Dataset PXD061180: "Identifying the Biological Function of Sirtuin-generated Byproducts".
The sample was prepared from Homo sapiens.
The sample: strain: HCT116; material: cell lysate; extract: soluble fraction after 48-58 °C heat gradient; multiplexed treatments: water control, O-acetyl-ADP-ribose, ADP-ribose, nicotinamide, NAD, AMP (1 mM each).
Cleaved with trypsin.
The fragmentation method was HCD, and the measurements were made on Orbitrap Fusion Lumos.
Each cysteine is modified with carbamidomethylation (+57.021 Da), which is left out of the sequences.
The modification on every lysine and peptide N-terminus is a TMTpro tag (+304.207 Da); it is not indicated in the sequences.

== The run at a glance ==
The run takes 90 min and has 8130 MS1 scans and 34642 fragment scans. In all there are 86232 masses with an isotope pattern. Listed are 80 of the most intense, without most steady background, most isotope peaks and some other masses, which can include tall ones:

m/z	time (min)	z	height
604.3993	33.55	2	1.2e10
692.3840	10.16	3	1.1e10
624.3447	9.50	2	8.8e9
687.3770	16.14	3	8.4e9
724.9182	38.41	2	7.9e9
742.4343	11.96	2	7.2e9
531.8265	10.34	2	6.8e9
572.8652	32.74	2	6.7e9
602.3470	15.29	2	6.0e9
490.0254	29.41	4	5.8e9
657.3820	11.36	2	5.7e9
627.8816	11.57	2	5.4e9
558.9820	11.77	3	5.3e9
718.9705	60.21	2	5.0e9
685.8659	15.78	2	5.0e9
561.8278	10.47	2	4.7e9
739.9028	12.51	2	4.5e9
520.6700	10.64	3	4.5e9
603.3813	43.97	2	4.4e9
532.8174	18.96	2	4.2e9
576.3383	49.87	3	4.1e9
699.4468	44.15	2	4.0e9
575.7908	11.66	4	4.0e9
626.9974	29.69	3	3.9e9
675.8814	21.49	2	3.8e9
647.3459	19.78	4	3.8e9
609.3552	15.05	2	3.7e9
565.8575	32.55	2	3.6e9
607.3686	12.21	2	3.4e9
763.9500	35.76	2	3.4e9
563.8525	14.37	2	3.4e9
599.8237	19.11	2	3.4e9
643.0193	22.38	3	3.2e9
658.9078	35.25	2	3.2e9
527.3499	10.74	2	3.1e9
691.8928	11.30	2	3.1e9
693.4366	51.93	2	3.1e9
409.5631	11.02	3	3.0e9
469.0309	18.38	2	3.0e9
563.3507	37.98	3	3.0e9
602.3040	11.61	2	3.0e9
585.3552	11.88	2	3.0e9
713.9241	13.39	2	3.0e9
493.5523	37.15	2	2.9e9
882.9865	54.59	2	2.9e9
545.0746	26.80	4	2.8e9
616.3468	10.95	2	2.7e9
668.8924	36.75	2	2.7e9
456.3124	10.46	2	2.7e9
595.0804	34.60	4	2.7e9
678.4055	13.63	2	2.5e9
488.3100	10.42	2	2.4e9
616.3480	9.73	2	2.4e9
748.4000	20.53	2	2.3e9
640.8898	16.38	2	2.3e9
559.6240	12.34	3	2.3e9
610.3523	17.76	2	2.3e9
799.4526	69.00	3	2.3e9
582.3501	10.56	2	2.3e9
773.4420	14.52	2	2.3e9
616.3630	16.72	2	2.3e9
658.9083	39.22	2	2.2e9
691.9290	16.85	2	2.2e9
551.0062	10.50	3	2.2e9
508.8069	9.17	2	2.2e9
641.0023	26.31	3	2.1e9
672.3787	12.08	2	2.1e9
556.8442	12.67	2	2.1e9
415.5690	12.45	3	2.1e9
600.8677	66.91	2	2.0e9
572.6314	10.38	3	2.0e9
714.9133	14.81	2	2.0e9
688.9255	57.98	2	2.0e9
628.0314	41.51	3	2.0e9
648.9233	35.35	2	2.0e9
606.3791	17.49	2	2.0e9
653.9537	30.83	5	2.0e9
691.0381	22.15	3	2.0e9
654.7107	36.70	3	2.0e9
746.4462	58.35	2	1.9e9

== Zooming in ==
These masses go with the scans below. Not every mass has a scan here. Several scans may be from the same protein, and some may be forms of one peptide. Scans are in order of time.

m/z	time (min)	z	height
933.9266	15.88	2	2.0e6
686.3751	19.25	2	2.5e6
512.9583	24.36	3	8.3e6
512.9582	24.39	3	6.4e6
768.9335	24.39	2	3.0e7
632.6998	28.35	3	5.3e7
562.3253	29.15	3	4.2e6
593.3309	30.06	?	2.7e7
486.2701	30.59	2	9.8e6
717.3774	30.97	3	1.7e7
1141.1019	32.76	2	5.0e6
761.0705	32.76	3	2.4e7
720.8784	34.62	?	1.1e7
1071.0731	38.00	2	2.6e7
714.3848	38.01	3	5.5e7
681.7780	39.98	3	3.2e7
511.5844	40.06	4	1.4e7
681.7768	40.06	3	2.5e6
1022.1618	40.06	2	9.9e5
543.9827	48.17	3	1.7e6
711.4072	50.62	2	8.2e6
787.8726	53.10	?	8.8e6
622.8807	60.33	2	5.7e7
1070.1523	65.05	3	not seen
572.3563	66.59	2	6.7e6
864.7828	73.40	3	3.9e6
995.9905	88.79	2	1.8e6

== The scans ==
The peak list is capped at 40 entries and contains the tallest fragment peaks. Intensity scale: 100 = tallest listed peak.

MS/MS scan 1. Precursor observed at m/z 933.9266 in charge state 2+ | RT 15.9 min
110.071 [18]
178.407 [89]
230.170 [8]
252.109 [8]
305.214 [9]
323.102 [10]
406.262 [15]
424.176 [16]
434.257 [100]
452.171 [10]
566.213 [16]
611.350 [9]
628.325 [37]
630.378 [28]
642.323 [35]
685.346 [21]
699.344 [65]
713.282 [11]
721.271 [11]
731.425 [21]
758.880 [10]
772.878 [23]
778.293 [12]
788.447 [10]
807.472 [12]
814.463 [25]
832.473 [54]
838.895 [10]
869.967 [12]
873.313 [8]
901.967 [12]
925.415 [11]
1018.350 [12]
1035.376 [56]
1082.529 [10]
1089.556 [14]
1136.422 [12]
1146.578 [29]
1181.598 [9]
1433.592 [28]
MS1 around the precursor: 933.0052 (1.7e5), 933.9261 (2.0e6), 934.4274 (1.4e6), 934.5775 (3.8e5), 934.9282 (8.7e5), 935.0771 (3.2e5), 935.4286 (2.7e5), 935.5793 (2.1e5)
Candidates, best first:
1. EPVTTPCGHNFCGS | 99%
Protein: E3 ubiquitin/ISG15 ligase TRIM25 (TRIM25, Q14258)
Labelled peaks: y3 +CGS = 323.102; y6 +HNF = 721.271; y7 +G = 778.293; y9 +PC = 1035.376; y10 +T = 1136.422; y13 +PVT = 1433.592; b1 +E = 434.257; b3 +PV = 630.378; b4 +T = 731.425; b5 +T = 832.473; b7 +PC = 1089.556; b8 +G = 1146.578; b9++ +H = 642.323; b10++ +N = 699.344; b11++ +F = 772.878; y9-NH3 = 1018.350; b5-H2O = 814.463; a1 = 406.262; parent-NH3++ = 925.415; HN internal = 252.109; PCGH internal = 452.171; PCGHN internal = 566.213; PCGHNF internal = 713.282; H immonium = 110.071; cleaved tag = 305.214

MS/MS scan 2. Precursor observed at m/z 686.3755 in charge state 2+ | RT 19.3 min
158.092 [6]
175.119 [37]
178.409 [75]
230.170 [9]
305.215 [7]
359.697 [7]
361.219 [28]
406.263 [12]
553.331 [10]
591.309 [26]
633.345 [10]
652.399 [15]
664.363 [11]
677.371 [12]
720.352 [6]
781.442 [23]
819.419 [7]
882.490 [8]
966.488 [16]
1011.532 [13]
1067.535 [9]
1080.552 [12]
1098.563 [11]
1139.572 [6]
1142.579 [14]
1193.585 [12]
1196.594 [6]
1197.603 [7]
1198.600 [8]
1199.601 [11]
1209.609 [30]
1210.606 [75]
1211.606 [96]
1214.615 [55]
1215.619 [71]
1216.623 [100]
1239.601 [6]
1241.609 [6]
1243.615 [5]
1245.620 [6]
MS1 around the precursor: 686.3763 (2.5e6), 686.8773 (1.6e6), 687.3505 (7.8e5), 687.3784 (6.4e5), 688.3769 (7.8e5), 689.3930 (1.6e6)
Candidates, best first:
1. TFVETESVR | 99%
Protein: Coatomer subunit delta (ARCN1, P48444)
Labelled peaks: y1 +R = 175.119; y3 +SV = 361.219; y5 +TE = 591.309; y6 +E = 720.352; y7 +V = 819.419; y8 +F = 966.488; b1 +T = 406.263; b2 +F = 553.331; b3 +V = 652.399; b4 +E = 781.442; b5 +T = 882.490; b6 +E = 1011.532; b7 +S = 1098.563; y1-NH3 = 158.092; b7-H2O = 1080.552; parent-H2O++ = 677.371; cleaved tag = 305.215

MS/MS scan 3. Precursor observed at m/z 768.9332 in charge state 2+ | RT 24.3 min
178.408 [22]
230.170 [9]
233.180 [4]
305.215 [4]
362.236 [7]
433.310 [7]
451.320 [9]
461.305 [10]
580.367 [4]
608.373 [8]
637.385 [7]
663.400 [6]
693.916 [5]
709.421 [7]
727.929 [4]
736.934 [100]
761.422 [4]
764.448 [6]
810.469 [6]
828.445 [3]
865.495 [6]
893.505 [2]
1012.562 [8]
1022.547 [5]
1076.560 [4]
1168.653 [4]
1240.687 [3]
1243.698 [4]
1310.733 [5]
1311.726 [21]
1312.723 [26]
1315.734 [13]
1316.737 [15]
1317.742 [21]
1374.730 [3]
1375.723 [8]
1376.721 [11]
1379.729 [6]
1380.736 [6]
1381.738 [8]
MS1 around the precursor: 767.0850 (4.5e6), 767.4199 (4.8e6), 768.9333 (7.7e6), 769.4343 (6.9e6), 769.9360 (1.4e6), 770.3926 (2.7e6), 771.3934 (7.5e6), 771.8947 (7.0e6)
Candidates, best first:
1. GVFTTM(+15.99)EK | 99%
Protein: Glyceraldehyde-3-phosphate dehydrogenase (GAPDH, P04406)
Labelled peaks: y1 +K = 451.320; y2 +E = 580.367; y4 +TM(+15.99) = 828.445; y6 +FT = 1076.560; b1 +G = 362.236; b2 +V = 461.305; b3 +F = 608.373; b4 +T = 709.421; b5 +T = 810.469; y3-CH4SO = 663.400; y4-CH4SO = 764.448; y5-CH4SO = 865.495; y6-CH4SO = 1012.562; b6-CH4SO = 893.505; b7-CH4SO = 1022.547; a2 = 433.310; parent-CH4SO++ = 736.934; cleaved tag = 305.215

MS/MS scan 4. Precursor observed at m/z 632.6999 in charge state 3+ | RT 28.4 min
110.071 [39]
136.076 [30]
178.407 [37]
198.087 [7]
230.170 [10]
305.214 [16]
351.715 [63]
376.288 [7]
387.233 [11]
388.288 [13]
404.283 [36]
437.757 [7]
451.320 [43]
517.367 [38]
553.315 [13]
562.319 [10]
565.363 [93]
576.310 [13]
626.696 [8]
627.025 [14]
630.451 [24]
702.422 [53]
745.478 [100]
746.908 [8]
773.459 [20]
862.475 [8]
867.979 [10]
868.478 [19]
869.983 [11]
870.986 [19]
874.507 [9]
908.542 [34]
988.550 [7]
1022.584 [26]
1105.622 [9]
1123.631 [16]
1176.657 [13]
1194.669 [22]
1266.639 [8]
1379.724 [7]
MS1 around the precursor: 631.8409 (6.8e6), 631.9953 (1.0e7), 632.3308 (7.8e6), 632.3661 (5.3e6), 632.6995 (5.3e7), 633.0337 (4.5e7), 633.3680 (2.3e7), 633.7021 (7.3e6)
Candidates, best first:
1. VILDYNTAHNK | 99%
Protein: E3 ubiquitin/ISG15 ligase TRIM25 (TRIM25, Q14258)
Labelled peaks: y1 +K = 451.320; y2 +N = 565.363; y3 +H = 702.422; y3++ = 351.715; y4 +A = 773.459; y4++ = 387.233; y5 +T = 874.507; y5++ = 437.757; y6 +N = 988.550; y7++ +Y = 576.310; y8 +D = 1266.639; y9 +L = 1379.724; y10++ +I = 746.908; b1 +V = 404.283; b2 +I = 517.367; b3 +L = 630.451; b4 +D = 745.478; b5 +Y = 908.542; b6 +N = 1022.584; b7 +T = 1123.631; b8 +A = 1194.669; b7-H2O = 1105.622; b8-H2O = 1176.657; a1 = 376.288; parent-H2O+++ = 626.696; parent-NH3+++ = 627.025; H immonium = 110.071; Y immonium = 136.076; cleaved tag = 305.214

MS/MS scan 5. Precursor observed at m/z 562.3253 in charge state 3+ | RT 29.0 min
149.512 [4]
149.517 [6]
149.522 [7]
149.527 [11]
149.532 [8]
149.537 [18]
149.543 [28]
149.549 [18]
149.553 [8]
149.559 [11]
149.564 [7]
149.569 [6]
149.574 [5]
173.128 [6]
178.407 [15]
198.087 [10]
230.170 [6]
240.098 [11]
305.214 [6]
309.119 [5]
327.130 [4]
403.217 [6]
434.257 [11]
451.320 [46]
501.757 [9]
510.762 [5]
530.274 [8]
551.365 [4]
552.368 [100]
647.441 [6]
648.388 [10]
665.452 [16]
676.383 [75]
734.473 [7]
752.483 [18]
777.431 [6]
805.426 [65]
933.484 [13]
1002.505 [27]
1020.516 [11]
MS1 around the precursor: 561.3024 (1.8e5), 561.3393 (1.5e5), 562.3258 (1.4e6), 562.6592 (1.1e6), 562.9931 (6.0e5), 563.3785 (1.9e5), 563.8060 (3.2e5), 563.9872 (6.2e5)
Candidates, best first:
1. EEIEQSLTK | 99%
Protein: E3 ubiquitin/ISG15 ligase TRIM25 (TRIM25, Q14258)
Labelled peaks: y1 +K = 451.320; y2 +T = 552.368; y3 +L = 665.452; y4 +S = 752.483; b1 +E = 434.257; b3 +EI = 676.383; b4 +E = 805.426; b5 +Q = 933.484; b6 +S = 1020.516; y3-H2O = 647.441; y4-H2O = 734.473; b6-H2O = 1002.505; a3 = 648.388; a4 = 777.431; cleaved tag = 305.214

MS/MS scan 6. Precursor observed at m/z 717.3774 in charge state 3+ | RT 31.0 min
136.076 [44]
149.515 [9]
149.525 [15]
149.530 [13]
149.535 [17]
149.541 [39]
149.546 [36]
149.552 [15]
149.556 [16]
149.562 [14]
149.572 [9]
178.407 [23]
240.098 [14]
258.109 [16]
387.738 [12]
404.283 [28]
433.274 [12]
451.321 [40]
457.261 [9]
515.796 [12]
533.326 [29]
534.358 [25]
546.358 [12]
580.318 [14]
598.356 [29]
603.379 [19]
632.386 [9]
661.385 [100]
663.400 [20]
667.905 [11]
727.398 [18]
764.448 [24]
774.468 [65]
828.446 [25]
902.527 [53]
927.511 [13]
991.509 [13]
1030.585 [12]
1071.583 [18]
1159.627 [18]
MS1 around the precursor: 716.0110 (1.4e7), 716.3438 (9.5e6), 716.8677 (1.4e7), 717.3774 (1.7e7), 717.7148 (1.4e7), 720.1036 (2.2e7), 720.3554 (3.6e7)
Candidates, best first:
1. VEQLQQEYTEM(+15.99)K | 90%
Protein: E3 ubiquitin/ISG15 ligase TRIM25 (TRIM25, Q14258)
Labelled peaks: y1 +K = 451.321; y2 +M(+15.99) = 598.356; y3 +E = 727.398; y4 +T = 828.446; y5 +Y = 991.509; b1 +V = 404.283; b2 +E = 533.326; b3 +Q = 661.385; b4 +L = 774.468; b5 +Q = 902.527; b6 +Q = 1030.585; b7 +E = 1159.627; y2-CH4SO = 534.358; y3-CH4SO = 663.400; y4-CH4SO = 764.448; y5-CH4SO = 927.511; EQ-H2O internal = 240.098; EQ internal = 258.109; Y immonium = 136.076

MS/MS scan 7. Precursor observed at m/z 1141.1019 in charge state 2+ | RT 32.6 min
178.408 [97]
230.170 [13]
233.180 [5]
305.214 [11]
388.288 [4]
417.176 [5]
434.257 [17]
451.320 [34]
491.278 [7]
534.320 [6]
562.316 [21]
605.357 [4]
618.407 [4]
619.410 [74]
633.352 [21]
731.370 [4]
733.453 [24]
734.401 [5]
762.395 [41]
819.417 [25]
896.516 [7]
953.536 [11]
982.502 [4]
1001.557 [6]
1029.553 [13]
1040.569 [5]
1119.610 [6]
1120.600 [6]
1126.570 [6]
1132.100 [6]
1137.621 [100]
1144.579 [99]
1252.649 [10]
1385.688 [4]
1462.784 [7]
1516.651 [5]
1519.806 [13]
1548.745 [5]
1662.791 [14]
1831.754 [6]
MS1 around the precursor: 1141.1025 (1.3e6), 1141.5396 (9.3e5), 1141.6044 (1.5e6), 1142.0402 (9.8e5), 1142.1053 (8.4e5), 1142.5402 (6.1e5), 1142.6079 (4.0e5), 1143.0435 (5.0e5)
Candidates, best first:
1. EGAAEGPLDPSGYNPAK | 99%
Protein: DNA ligase 1 (LIG1, P18858)
Labelled peaks: y1 +K = 451.320; y3 +PA = 619.410; y4 +N = 733.453; y5 +Y = 896.516; y6 +G = 953.536; y7 +S = 1040.569; y8 +P = 1137.621; y9 +D = 1252.649; y11 +PL = 1462.784; y12 +G = 1519.806; b1 +E = 434.257; b2 +G = 491.278; b3 +A = 562.316; b4 +A = 633.352; b5 +E = 762.395; b6 +G = 819.417; b8 +PL = 1029.553; b9 +D = 1144.579; b12 +PSG = 1385.688; b13 +Y = 1548.745; b14 +N = 1662.791; y8-H2O = 1119.610; y8-NH3 = 1120.600; b9-H2O = 1126.570; a3 = 534.320; a4 = 605.357; a5 = 734.401; a8 = 1001.557; parent-H2O++ = 1132.100; cleaved tag = 305.214

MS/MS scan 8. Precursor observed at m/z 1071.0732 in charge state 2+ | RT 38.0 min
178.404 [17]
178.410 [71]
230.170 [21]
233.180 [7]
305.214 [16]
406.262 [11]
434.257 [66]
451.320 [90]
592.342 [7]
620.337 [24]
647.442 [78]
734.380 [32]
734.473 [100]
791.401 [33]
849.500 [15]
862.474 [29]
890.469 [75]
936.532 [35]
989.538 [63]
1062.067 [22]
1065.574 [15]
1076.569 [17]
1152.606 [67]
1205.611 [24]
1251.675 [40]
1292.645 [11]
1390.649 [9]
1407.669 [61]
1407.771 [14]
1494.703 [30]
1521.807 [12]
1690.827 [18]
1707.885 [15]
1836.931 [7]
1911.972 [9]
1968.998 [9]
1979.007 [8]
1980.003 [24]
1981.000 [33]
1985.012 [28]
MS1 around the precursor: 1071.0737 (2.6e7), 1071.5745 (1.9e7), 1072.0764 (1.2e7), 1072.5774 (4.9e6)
Candidates, best first:
1. EWNGVVSESDSPVK | 99%
Protein: DNA ligase 1 (LIG1, P18858)
Labelled peaks: y1 +K = 451.320; y3 +PV = 647.442; y4 +S = 734.473; y5 +D = 849.500; y6 +S = 936.532; y7 +E = 1065.574; y8 +S = 1152.606; y9 +V = 1251.675; y11 +GV = 1407.771; y12 +N = 1521.807; y13 +W = 1707.885; b1 +E = 434.257; b2 +W = 620.337; b3 +N = 734.380; b4 +G = 791.401; b5 +V = 890.469; b6 +V = 989.538; b7 +S = 1076.569; b8 +E = 1205.611; b9 +S = 1292.645; b10 +D = 1407.669; b11 +S = 1494.703; b13 +PV = 1690.827; b10-NH3 = 1390.649; a1 = 406.262; a2 = 592.342; a5 = 862.474; parent-H2O++ = 1062.067; cleaved tag = 305.214

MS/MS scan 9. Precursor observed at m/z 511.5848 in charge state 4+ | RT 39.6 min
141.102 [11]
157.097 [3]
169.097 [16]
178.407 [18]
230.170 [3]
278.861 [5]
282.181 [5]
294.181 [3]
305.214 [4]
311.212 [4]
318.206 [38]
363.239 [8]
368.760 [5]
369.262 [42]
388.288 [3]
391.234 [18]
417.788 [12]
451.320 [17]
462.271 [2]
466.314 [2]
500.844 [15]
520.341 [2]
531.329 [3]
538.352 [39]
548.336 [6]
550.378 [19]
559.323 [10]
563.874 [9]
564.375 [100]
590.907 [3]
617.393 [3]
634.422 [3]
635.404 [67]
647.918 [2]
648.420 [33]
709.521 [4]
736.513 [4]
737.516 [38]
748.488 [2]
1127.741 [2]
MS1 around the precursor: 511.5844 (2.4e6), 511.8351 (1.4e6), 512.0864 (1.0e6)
Candidates, best first:
1. KPPPVPALPSK | 99%
Protein: E3 ubiquitin/ISG15 ligase TRIM25 (TRIM25, Q14258)
Labelled peaks: y1 +K = 451.320; y2 +S = 538.352; y3 +P = 635.404; y3++ = 318.206; y4 +L = 748.488; b1 +K = 737.516; b1++ = 369.262; b2++ +P = 417.788; b3++ +P = 466.314; b5 +PV = 1127.741; b5++ = 564.375; b7++ +PA = 648.420; y2-H2O = 520.341; y3-H2O = 617.393; y8-NH3++ = 548.336; a1 = 709.521; PA-CO internal = 141.102; PA internal = 169.097; PAL internal = 282.181; PPV internal = 294.181; PPPV internal = 391.234; PPVPA internal = 462.271; PPPVPA internal = 559.323; cleaved tag = 305.214

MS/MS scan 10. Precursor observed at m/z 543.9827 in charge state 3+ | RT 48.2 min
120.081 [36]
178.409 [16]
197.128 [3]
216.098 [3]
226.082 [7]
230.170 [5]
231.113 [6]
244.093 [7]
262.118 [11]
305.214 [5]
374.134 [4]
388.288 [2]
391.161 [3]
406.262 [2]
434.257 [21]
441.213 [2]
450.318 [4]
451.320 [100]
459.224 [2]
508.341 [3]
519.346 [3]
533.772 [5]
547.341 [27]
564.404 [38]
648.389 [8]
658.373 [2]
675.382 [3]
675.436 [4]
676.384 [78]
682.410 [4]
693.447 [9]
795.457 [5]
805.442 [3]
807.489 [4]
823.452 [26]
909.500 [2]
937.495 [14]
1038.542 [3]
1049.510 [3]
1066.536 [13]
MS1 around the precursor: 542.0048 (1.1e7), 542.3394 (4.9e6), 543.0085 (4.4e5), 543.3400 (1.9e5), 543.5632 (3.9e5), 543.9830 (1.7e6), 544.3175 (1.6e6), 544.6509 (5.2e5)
Candidates, best first:
1. ELEFNEIK | 99%
Protein: DDB1- and CUL4-associated factor 11 (DCAF11, Q8TEB1)
Labelled peaks: y1 +K = 451.320; y2 +I = 564.404; y3 +E = 693.447; y4 +N = 807.489; b1 +E = 434.257; b2 +L = 547.341; b3 +E = 676.384; b4 +F = 823.452; b5 +N = 937.495; b6 +E = 1066.536; y3-H2O = 675.436; b3-H2O = 658.373; b4-H2O = 805.442; b6-NH3 = 1049.510; a1 = 406.262; a2 = 519.346; a3 = 648.389; a4 = 795.457; a5 = 909.500; a6 = 1038.542; NE-CO internal = 216.098; NE-H2O internal = 226.082; NE internal = 244.093; FN internal = 262.118; EFN internal = 391.161; F immonium = 120.081; cleaved tag = 305.214

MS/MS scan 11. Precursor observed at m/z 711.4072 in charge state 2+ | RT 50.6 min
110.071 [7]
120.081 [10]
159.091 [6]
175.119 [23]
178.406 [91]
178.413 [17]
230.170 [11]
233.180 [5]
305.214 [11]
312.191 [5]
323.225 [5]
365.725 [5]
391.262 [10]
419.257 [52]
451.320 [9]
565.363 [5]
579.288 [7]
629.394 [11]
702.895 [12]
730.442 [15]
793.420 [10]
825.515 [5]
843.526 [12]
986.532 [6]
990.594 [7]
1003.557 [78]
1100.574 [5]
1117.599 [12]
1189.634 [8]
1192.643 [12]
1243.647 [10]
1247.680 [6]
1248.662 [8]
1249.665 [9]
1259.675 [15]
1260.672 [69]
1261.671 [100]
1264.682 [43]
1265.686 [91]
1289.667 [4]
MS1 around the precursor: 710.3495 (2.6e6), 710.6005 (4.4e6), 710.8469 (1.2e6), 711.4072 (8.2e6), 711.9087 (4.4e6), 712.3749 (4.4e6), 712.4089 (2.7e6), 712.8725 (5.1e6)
Candidates, best first:
1. NPITIFQER | 99%
Protein: Glyceraldehyde-3-phosphate dehydrogenase (GAPDH, P04406)
Labelled peaks: y1 +R = 175.119; y4 +FQE = 579.288; y6 +TI = 793.420; y8 +PI = 1003.557; b1 +N = 419.257; b3 +PI = 629.394; b4 +T = 730.442; b5 +I = 843.526; b6 +F = 990.594; y8-NH3 = 986.532; b5-H2O = 825.515; a1 = 391.262; parent-NH3++ = 702.895; PIT internal = 312.191; F immonium = 120.081; cleaved tag = 305.214

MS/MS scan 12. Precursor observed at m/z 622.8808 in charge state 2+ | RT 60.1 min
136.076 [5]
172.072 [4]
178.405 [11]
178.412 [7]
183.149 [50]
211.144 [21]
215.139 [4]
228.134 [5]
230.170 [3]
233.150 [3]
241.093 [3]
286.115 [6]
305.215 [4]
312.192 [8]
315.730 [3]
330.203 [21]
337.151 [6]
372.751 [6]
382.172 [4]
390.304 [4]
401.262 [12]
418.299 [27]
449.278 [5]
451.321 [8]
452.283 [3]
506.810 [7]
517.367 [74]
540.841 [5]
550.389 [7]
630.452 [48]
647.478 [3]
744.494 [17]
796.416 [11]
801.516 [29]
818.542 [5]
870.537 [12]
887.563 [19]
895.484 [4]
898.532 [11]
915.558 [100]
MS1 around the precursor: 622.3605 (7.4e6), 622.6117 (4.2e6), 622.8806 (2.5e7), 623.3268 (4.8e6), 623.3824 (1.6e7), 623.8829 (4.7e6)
Candidates, best first:
1. LVINGNPIT | 99%
Protein: Glyceraldehyde-3-phosphate dehydrogenase (GAPDH, P04406)
Labelled peaks: y2 +IT = 233.150; y3 +P = 330.203; b1 +L = 418.299; b2 +V = 517.367; b3 +I = 630.452; b4 +N = 744.494; b5 +G = 801.516; b6 +N = 915.558; y2-H2O = 215.139; y3-H2O = 312.192; b6-NH3 = 898.532; a1 = 390.304; a6 = 887.563; NG internal = 172.072; PI-CO internal = 183.149; PI internal = 211.144; IN internal = 228.134; NGN internal = 286.115; cleaved tag = 305.215

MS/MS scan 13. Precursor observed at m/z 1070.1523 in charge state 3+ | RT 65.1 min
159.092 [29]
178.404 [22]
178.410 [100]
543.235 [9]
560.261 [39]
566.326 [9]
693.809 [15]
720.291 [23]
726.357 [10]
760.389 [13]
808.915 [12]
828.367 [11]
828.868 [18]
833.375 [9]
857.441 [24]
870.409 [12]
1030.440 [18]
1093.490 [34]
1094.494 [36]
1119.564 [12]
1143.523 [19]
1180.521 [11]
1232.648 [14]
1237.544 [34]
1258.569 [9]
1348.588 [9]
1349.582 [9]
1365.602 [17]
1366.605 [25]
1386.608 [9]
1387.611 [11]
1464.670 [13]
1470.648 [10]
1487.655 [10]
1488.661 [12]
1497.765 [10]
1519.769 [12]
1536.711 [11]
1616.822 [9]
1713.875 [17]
Candidates, best first:
1. NFCGSCLNETWAVQGSPYLCPQCR | 99%
Protein: E3 ubiquitin/ISG15 ligase TRIM25 (TRIM25, Q14258)
Labelled peaks: y4 = 560.261; y5 +C = 720.291; y6 +L = 833.375; y8 +PY = 1093.490; y9 +S = 1180.521; y10 +G = 1237.544; y11 +Q = 1365.602; y12 +V = 1464.670; y21+++ = 828.367; b2 +NF = 566.326; b3 +C = 726.357; b5 +GS = 870.409; b6 +C = 1030.440; b7 +L = 1143.523; b9 +NE = 1386.608; b10 +T = 1487.655; y4-NH3 = 543.235; y11-NH3 = 1348.588; W immonium = 159.092; y8 13C = 1094.494; y11-NH3 13C = 1349.582; y11 13C = 1366.605; b9 13C = 1387.611; b10 13C = 1488.661

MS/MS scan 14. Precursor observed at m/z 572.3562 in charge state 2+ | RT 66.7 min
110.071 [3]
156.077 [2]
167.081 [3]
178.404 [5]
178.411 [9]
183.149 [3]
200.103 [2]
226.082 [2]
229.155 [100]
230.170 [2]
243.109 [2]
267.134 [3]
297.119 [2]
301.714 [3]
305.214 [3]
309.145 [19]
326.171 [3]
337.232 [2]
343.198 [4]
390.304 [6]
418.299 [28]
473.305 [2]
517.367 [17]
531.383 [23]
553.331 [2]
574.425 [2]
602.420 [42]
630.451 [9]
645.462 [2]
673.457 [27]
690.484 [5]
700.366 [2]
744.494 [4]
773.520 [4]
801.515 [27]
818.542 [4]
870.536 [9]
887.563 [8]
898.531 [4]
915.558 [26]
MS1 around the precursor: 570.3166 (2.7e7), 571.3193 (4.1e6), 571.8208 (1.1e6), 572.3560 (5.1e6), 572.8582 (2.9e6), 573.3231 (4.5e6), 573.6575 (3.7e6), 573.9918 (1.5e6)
Against scan 12, the neutral mass is about 101.05 Da lighter. The peaks in common include that scan's b1, b2, b3, b4, b5 and b6. Moved by the same mass: scan 12's y3 to 229.155 (y2 here).
Candidates, best first:
1. LVINGNPI | 85%
2. LVLNGNPL | 10%
Protein: Glyceraldehyde-3-phosphate dehydrogenase (GAPDH, P04406) (or a close relative)
Labelled peaks under the best match: y2 +PI = 229.155; y3 +N = 343.198; b1 +L = 418.299; b2 +V = 517.367; b3 +I = 630.451; b4 +N = 744.494; b5 +G = 801.515; b6 +N = 915.558; y3-NH3 = 326.171; b6-NH3 = 898.531; a1 = 390.304; a5 = 773.520; a6 = 887.563; cleaved tag = 305.214

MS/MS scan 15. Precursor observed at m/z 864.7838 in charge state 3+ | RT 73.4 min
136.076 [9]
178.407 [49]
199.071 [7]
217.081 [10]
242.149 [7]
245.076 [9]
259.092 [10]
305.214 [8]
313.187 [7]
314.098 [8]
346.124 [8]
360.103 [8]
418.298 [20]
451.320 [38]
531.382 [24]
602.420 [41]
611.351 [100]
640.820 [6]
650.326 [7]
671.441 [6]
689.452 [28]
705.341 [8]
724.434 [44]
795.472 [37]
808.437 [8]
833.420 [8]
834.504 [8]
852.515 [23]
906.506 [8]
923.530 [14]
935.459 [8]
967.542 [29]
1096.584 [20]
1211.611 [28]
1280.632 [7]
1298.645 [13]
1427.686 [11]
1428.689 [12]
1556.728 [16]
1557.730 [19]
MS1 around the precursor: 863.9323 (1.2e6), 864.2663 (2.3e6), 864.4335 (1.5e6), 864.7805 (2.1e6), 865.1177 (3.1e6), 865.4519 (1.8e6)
Candidates, best first:
1. LLASYDEDSEELQAICK | 99%
Protein: DNA ligase 1 (LIG1, P18858)
Labelled peaks: y1 +K = 451.320; y2 +C = 611.351; y3 +I = 724.434; y4 +A = 795.472; y5 +Q = 923.530; b1 +L = 418.298; b2 +L = 531.382; b3 +A = 602.420; b4 +S = 689.452; b5 +Y = 852.515; b6 +D = 967.542; b7 +E = 1096.584; b8 +D = 1211.611; b9 +S = 1298.645; b10 +E = 1427.686; b11 +E = 1556.728; y5-NH3 = 906.506; b4-H2O = 671.441; b5-H2O = 834.504; b9-H2O = 1280.632; SE-H2O internal = 199.071; SE internal = 217.081; LQ internal = 242.149; DE internal = 245.076; EE internal = 259.092; LQA internal = 313.187; SEE internal = 346.124; DED internal = 360.103; Y immonium = 136.076; cleaved tag = 305.214; b10 13C = 1428.689; b11 13C = 1557.730

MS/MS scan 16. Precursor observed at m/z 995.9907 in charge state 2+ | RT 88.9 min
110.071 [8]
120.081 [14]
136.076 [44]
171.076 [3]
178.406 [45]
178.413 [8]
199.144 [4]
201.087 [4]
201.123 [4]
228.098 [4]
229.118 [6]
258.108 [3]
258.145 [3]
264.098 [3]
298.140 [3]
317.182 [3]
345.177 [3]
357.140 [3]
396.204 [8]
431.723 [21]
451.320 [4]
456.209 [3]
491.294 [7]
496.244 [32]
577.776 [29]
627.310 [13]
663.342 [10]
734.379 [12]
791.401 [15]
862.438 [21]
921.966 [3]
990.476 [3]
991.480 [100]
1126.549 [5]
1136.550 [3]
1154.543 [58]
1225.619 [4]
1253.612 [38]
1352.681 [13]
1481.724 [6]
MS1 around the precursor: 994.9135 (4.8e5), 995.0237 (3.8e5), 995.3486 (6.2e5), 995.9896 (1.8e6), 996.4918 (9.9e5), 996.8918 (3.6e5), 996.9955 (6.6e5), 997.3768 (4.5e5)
Candidates, best first:
1. WGDAGAEYVVESTGVF | 99%
Protein: Glyceraldehyde-3-phosphate dehydrogenase (GAPDH, P04406)
Labelled peaks: b1 +W = 491.294; b3 +GD = 663.342; b4 +A = 734.379; b5 +G = 791.401; b6 +A = 862.438; b7 +E = 991.480; b8 +Y = 1154.543; b9 +V = 1253.612; b10 +V = 1352.681; b11 +E = 1481.724; a8 = 1126.549; a9 = 1225.619; VV internal = 199.144; AE internal = 201.087; VE-CO internal = 201.123; VE internal = 229.118; GAE internal = 258.108; TGV internal = 258.145; STGV internal = 345.177; F immonium = 120.081; Y immonium = 136.076

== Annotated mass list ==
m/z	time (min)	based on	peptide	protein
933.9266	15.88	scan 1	EPVTTPCGHNFCGS	TRIM25
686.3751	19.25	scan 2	TFVETESVR	ARCN1
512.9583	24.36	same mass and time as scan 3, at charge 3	GVFTTM(+15.99)EK	GAPDH
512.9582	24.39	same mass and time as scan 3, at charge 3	GVFTTM(+15.99)EK	GAPDH
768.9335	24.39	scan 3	GVFTTM(+15.99)EK	GAPDH
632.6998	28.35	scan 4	VILDYNTAHNK	TRIM25
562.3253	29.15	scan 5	EEIEQSLTK	TRIM25
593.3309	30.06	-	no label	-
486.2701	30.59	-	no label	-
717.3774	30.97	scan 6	VEQLQQEYTEM(+15.99)K	TRIM25
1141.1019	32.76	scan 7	EGAAEGPLDPSGYNPAK	LIG1
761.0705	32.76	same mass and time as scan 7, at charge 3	EGAAEGPLDPSGYNPAK	LIG1
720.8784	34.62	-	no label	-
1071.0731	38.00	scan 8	EWNGVVSESDSPVK	LIG1
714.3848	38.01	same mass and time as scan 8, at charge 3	EWNGVVSESDSPVK	LIG1
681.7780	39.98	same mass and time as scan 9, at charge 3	KPPPVPALPSK	TRIM25
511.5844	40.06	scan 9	KPPPVPALPSK	TRIM25
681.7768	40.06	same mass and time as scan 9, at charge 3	KPPPVPALPSK	TRIM25
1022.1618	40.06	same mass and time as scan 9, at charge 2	KPPPVPALPSK	TRIM25
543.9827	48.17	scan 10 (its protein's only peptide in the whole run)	ELEFNEIK	DCAF11 (rests on one peptide)
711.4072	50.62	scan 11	NPITIFQER	GAPDH
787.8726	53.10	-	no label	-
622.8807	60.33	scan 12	LVINGNPIT	GAPDH
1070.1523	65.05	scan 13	NFCGSCLNETWAVQGSPYLCPQCR	TRIM25
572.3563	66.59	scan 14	LVINGNPI	GAPDH (or a close relative)
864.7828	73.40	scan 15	LLASYDEDSEELQAICK	LIG1
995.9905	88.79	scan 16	WGDAGAEYVVESTGVF	GAPDH

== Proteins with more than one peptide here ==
- Scans 1, 4, 5, 6, 9 and 13: 6 peptides of E3 ubiquitin/ISG15 ligase TRIM25 (TRIM25, Q14258). These scans cover residues 22-54, 238-249, 293-301, 392-402 and 459-469 of its 630 residues.
- Scans 3, 11, 12, 14 and 16: 5 peptides of Glyceraldehyde-3-phosphate dehydrogenase (GAPDH, P04406). These scans cover residues 67-80 and 87-107 of its 335 residues. 1 of the peptides could also come from a close relative.
- Scans 7, 8 and 15: 3 peptides of DNA ligase 1 (LIG1, P18858). These scans cover residues 41-54, 254-270 and 779-795 of its 919 residues.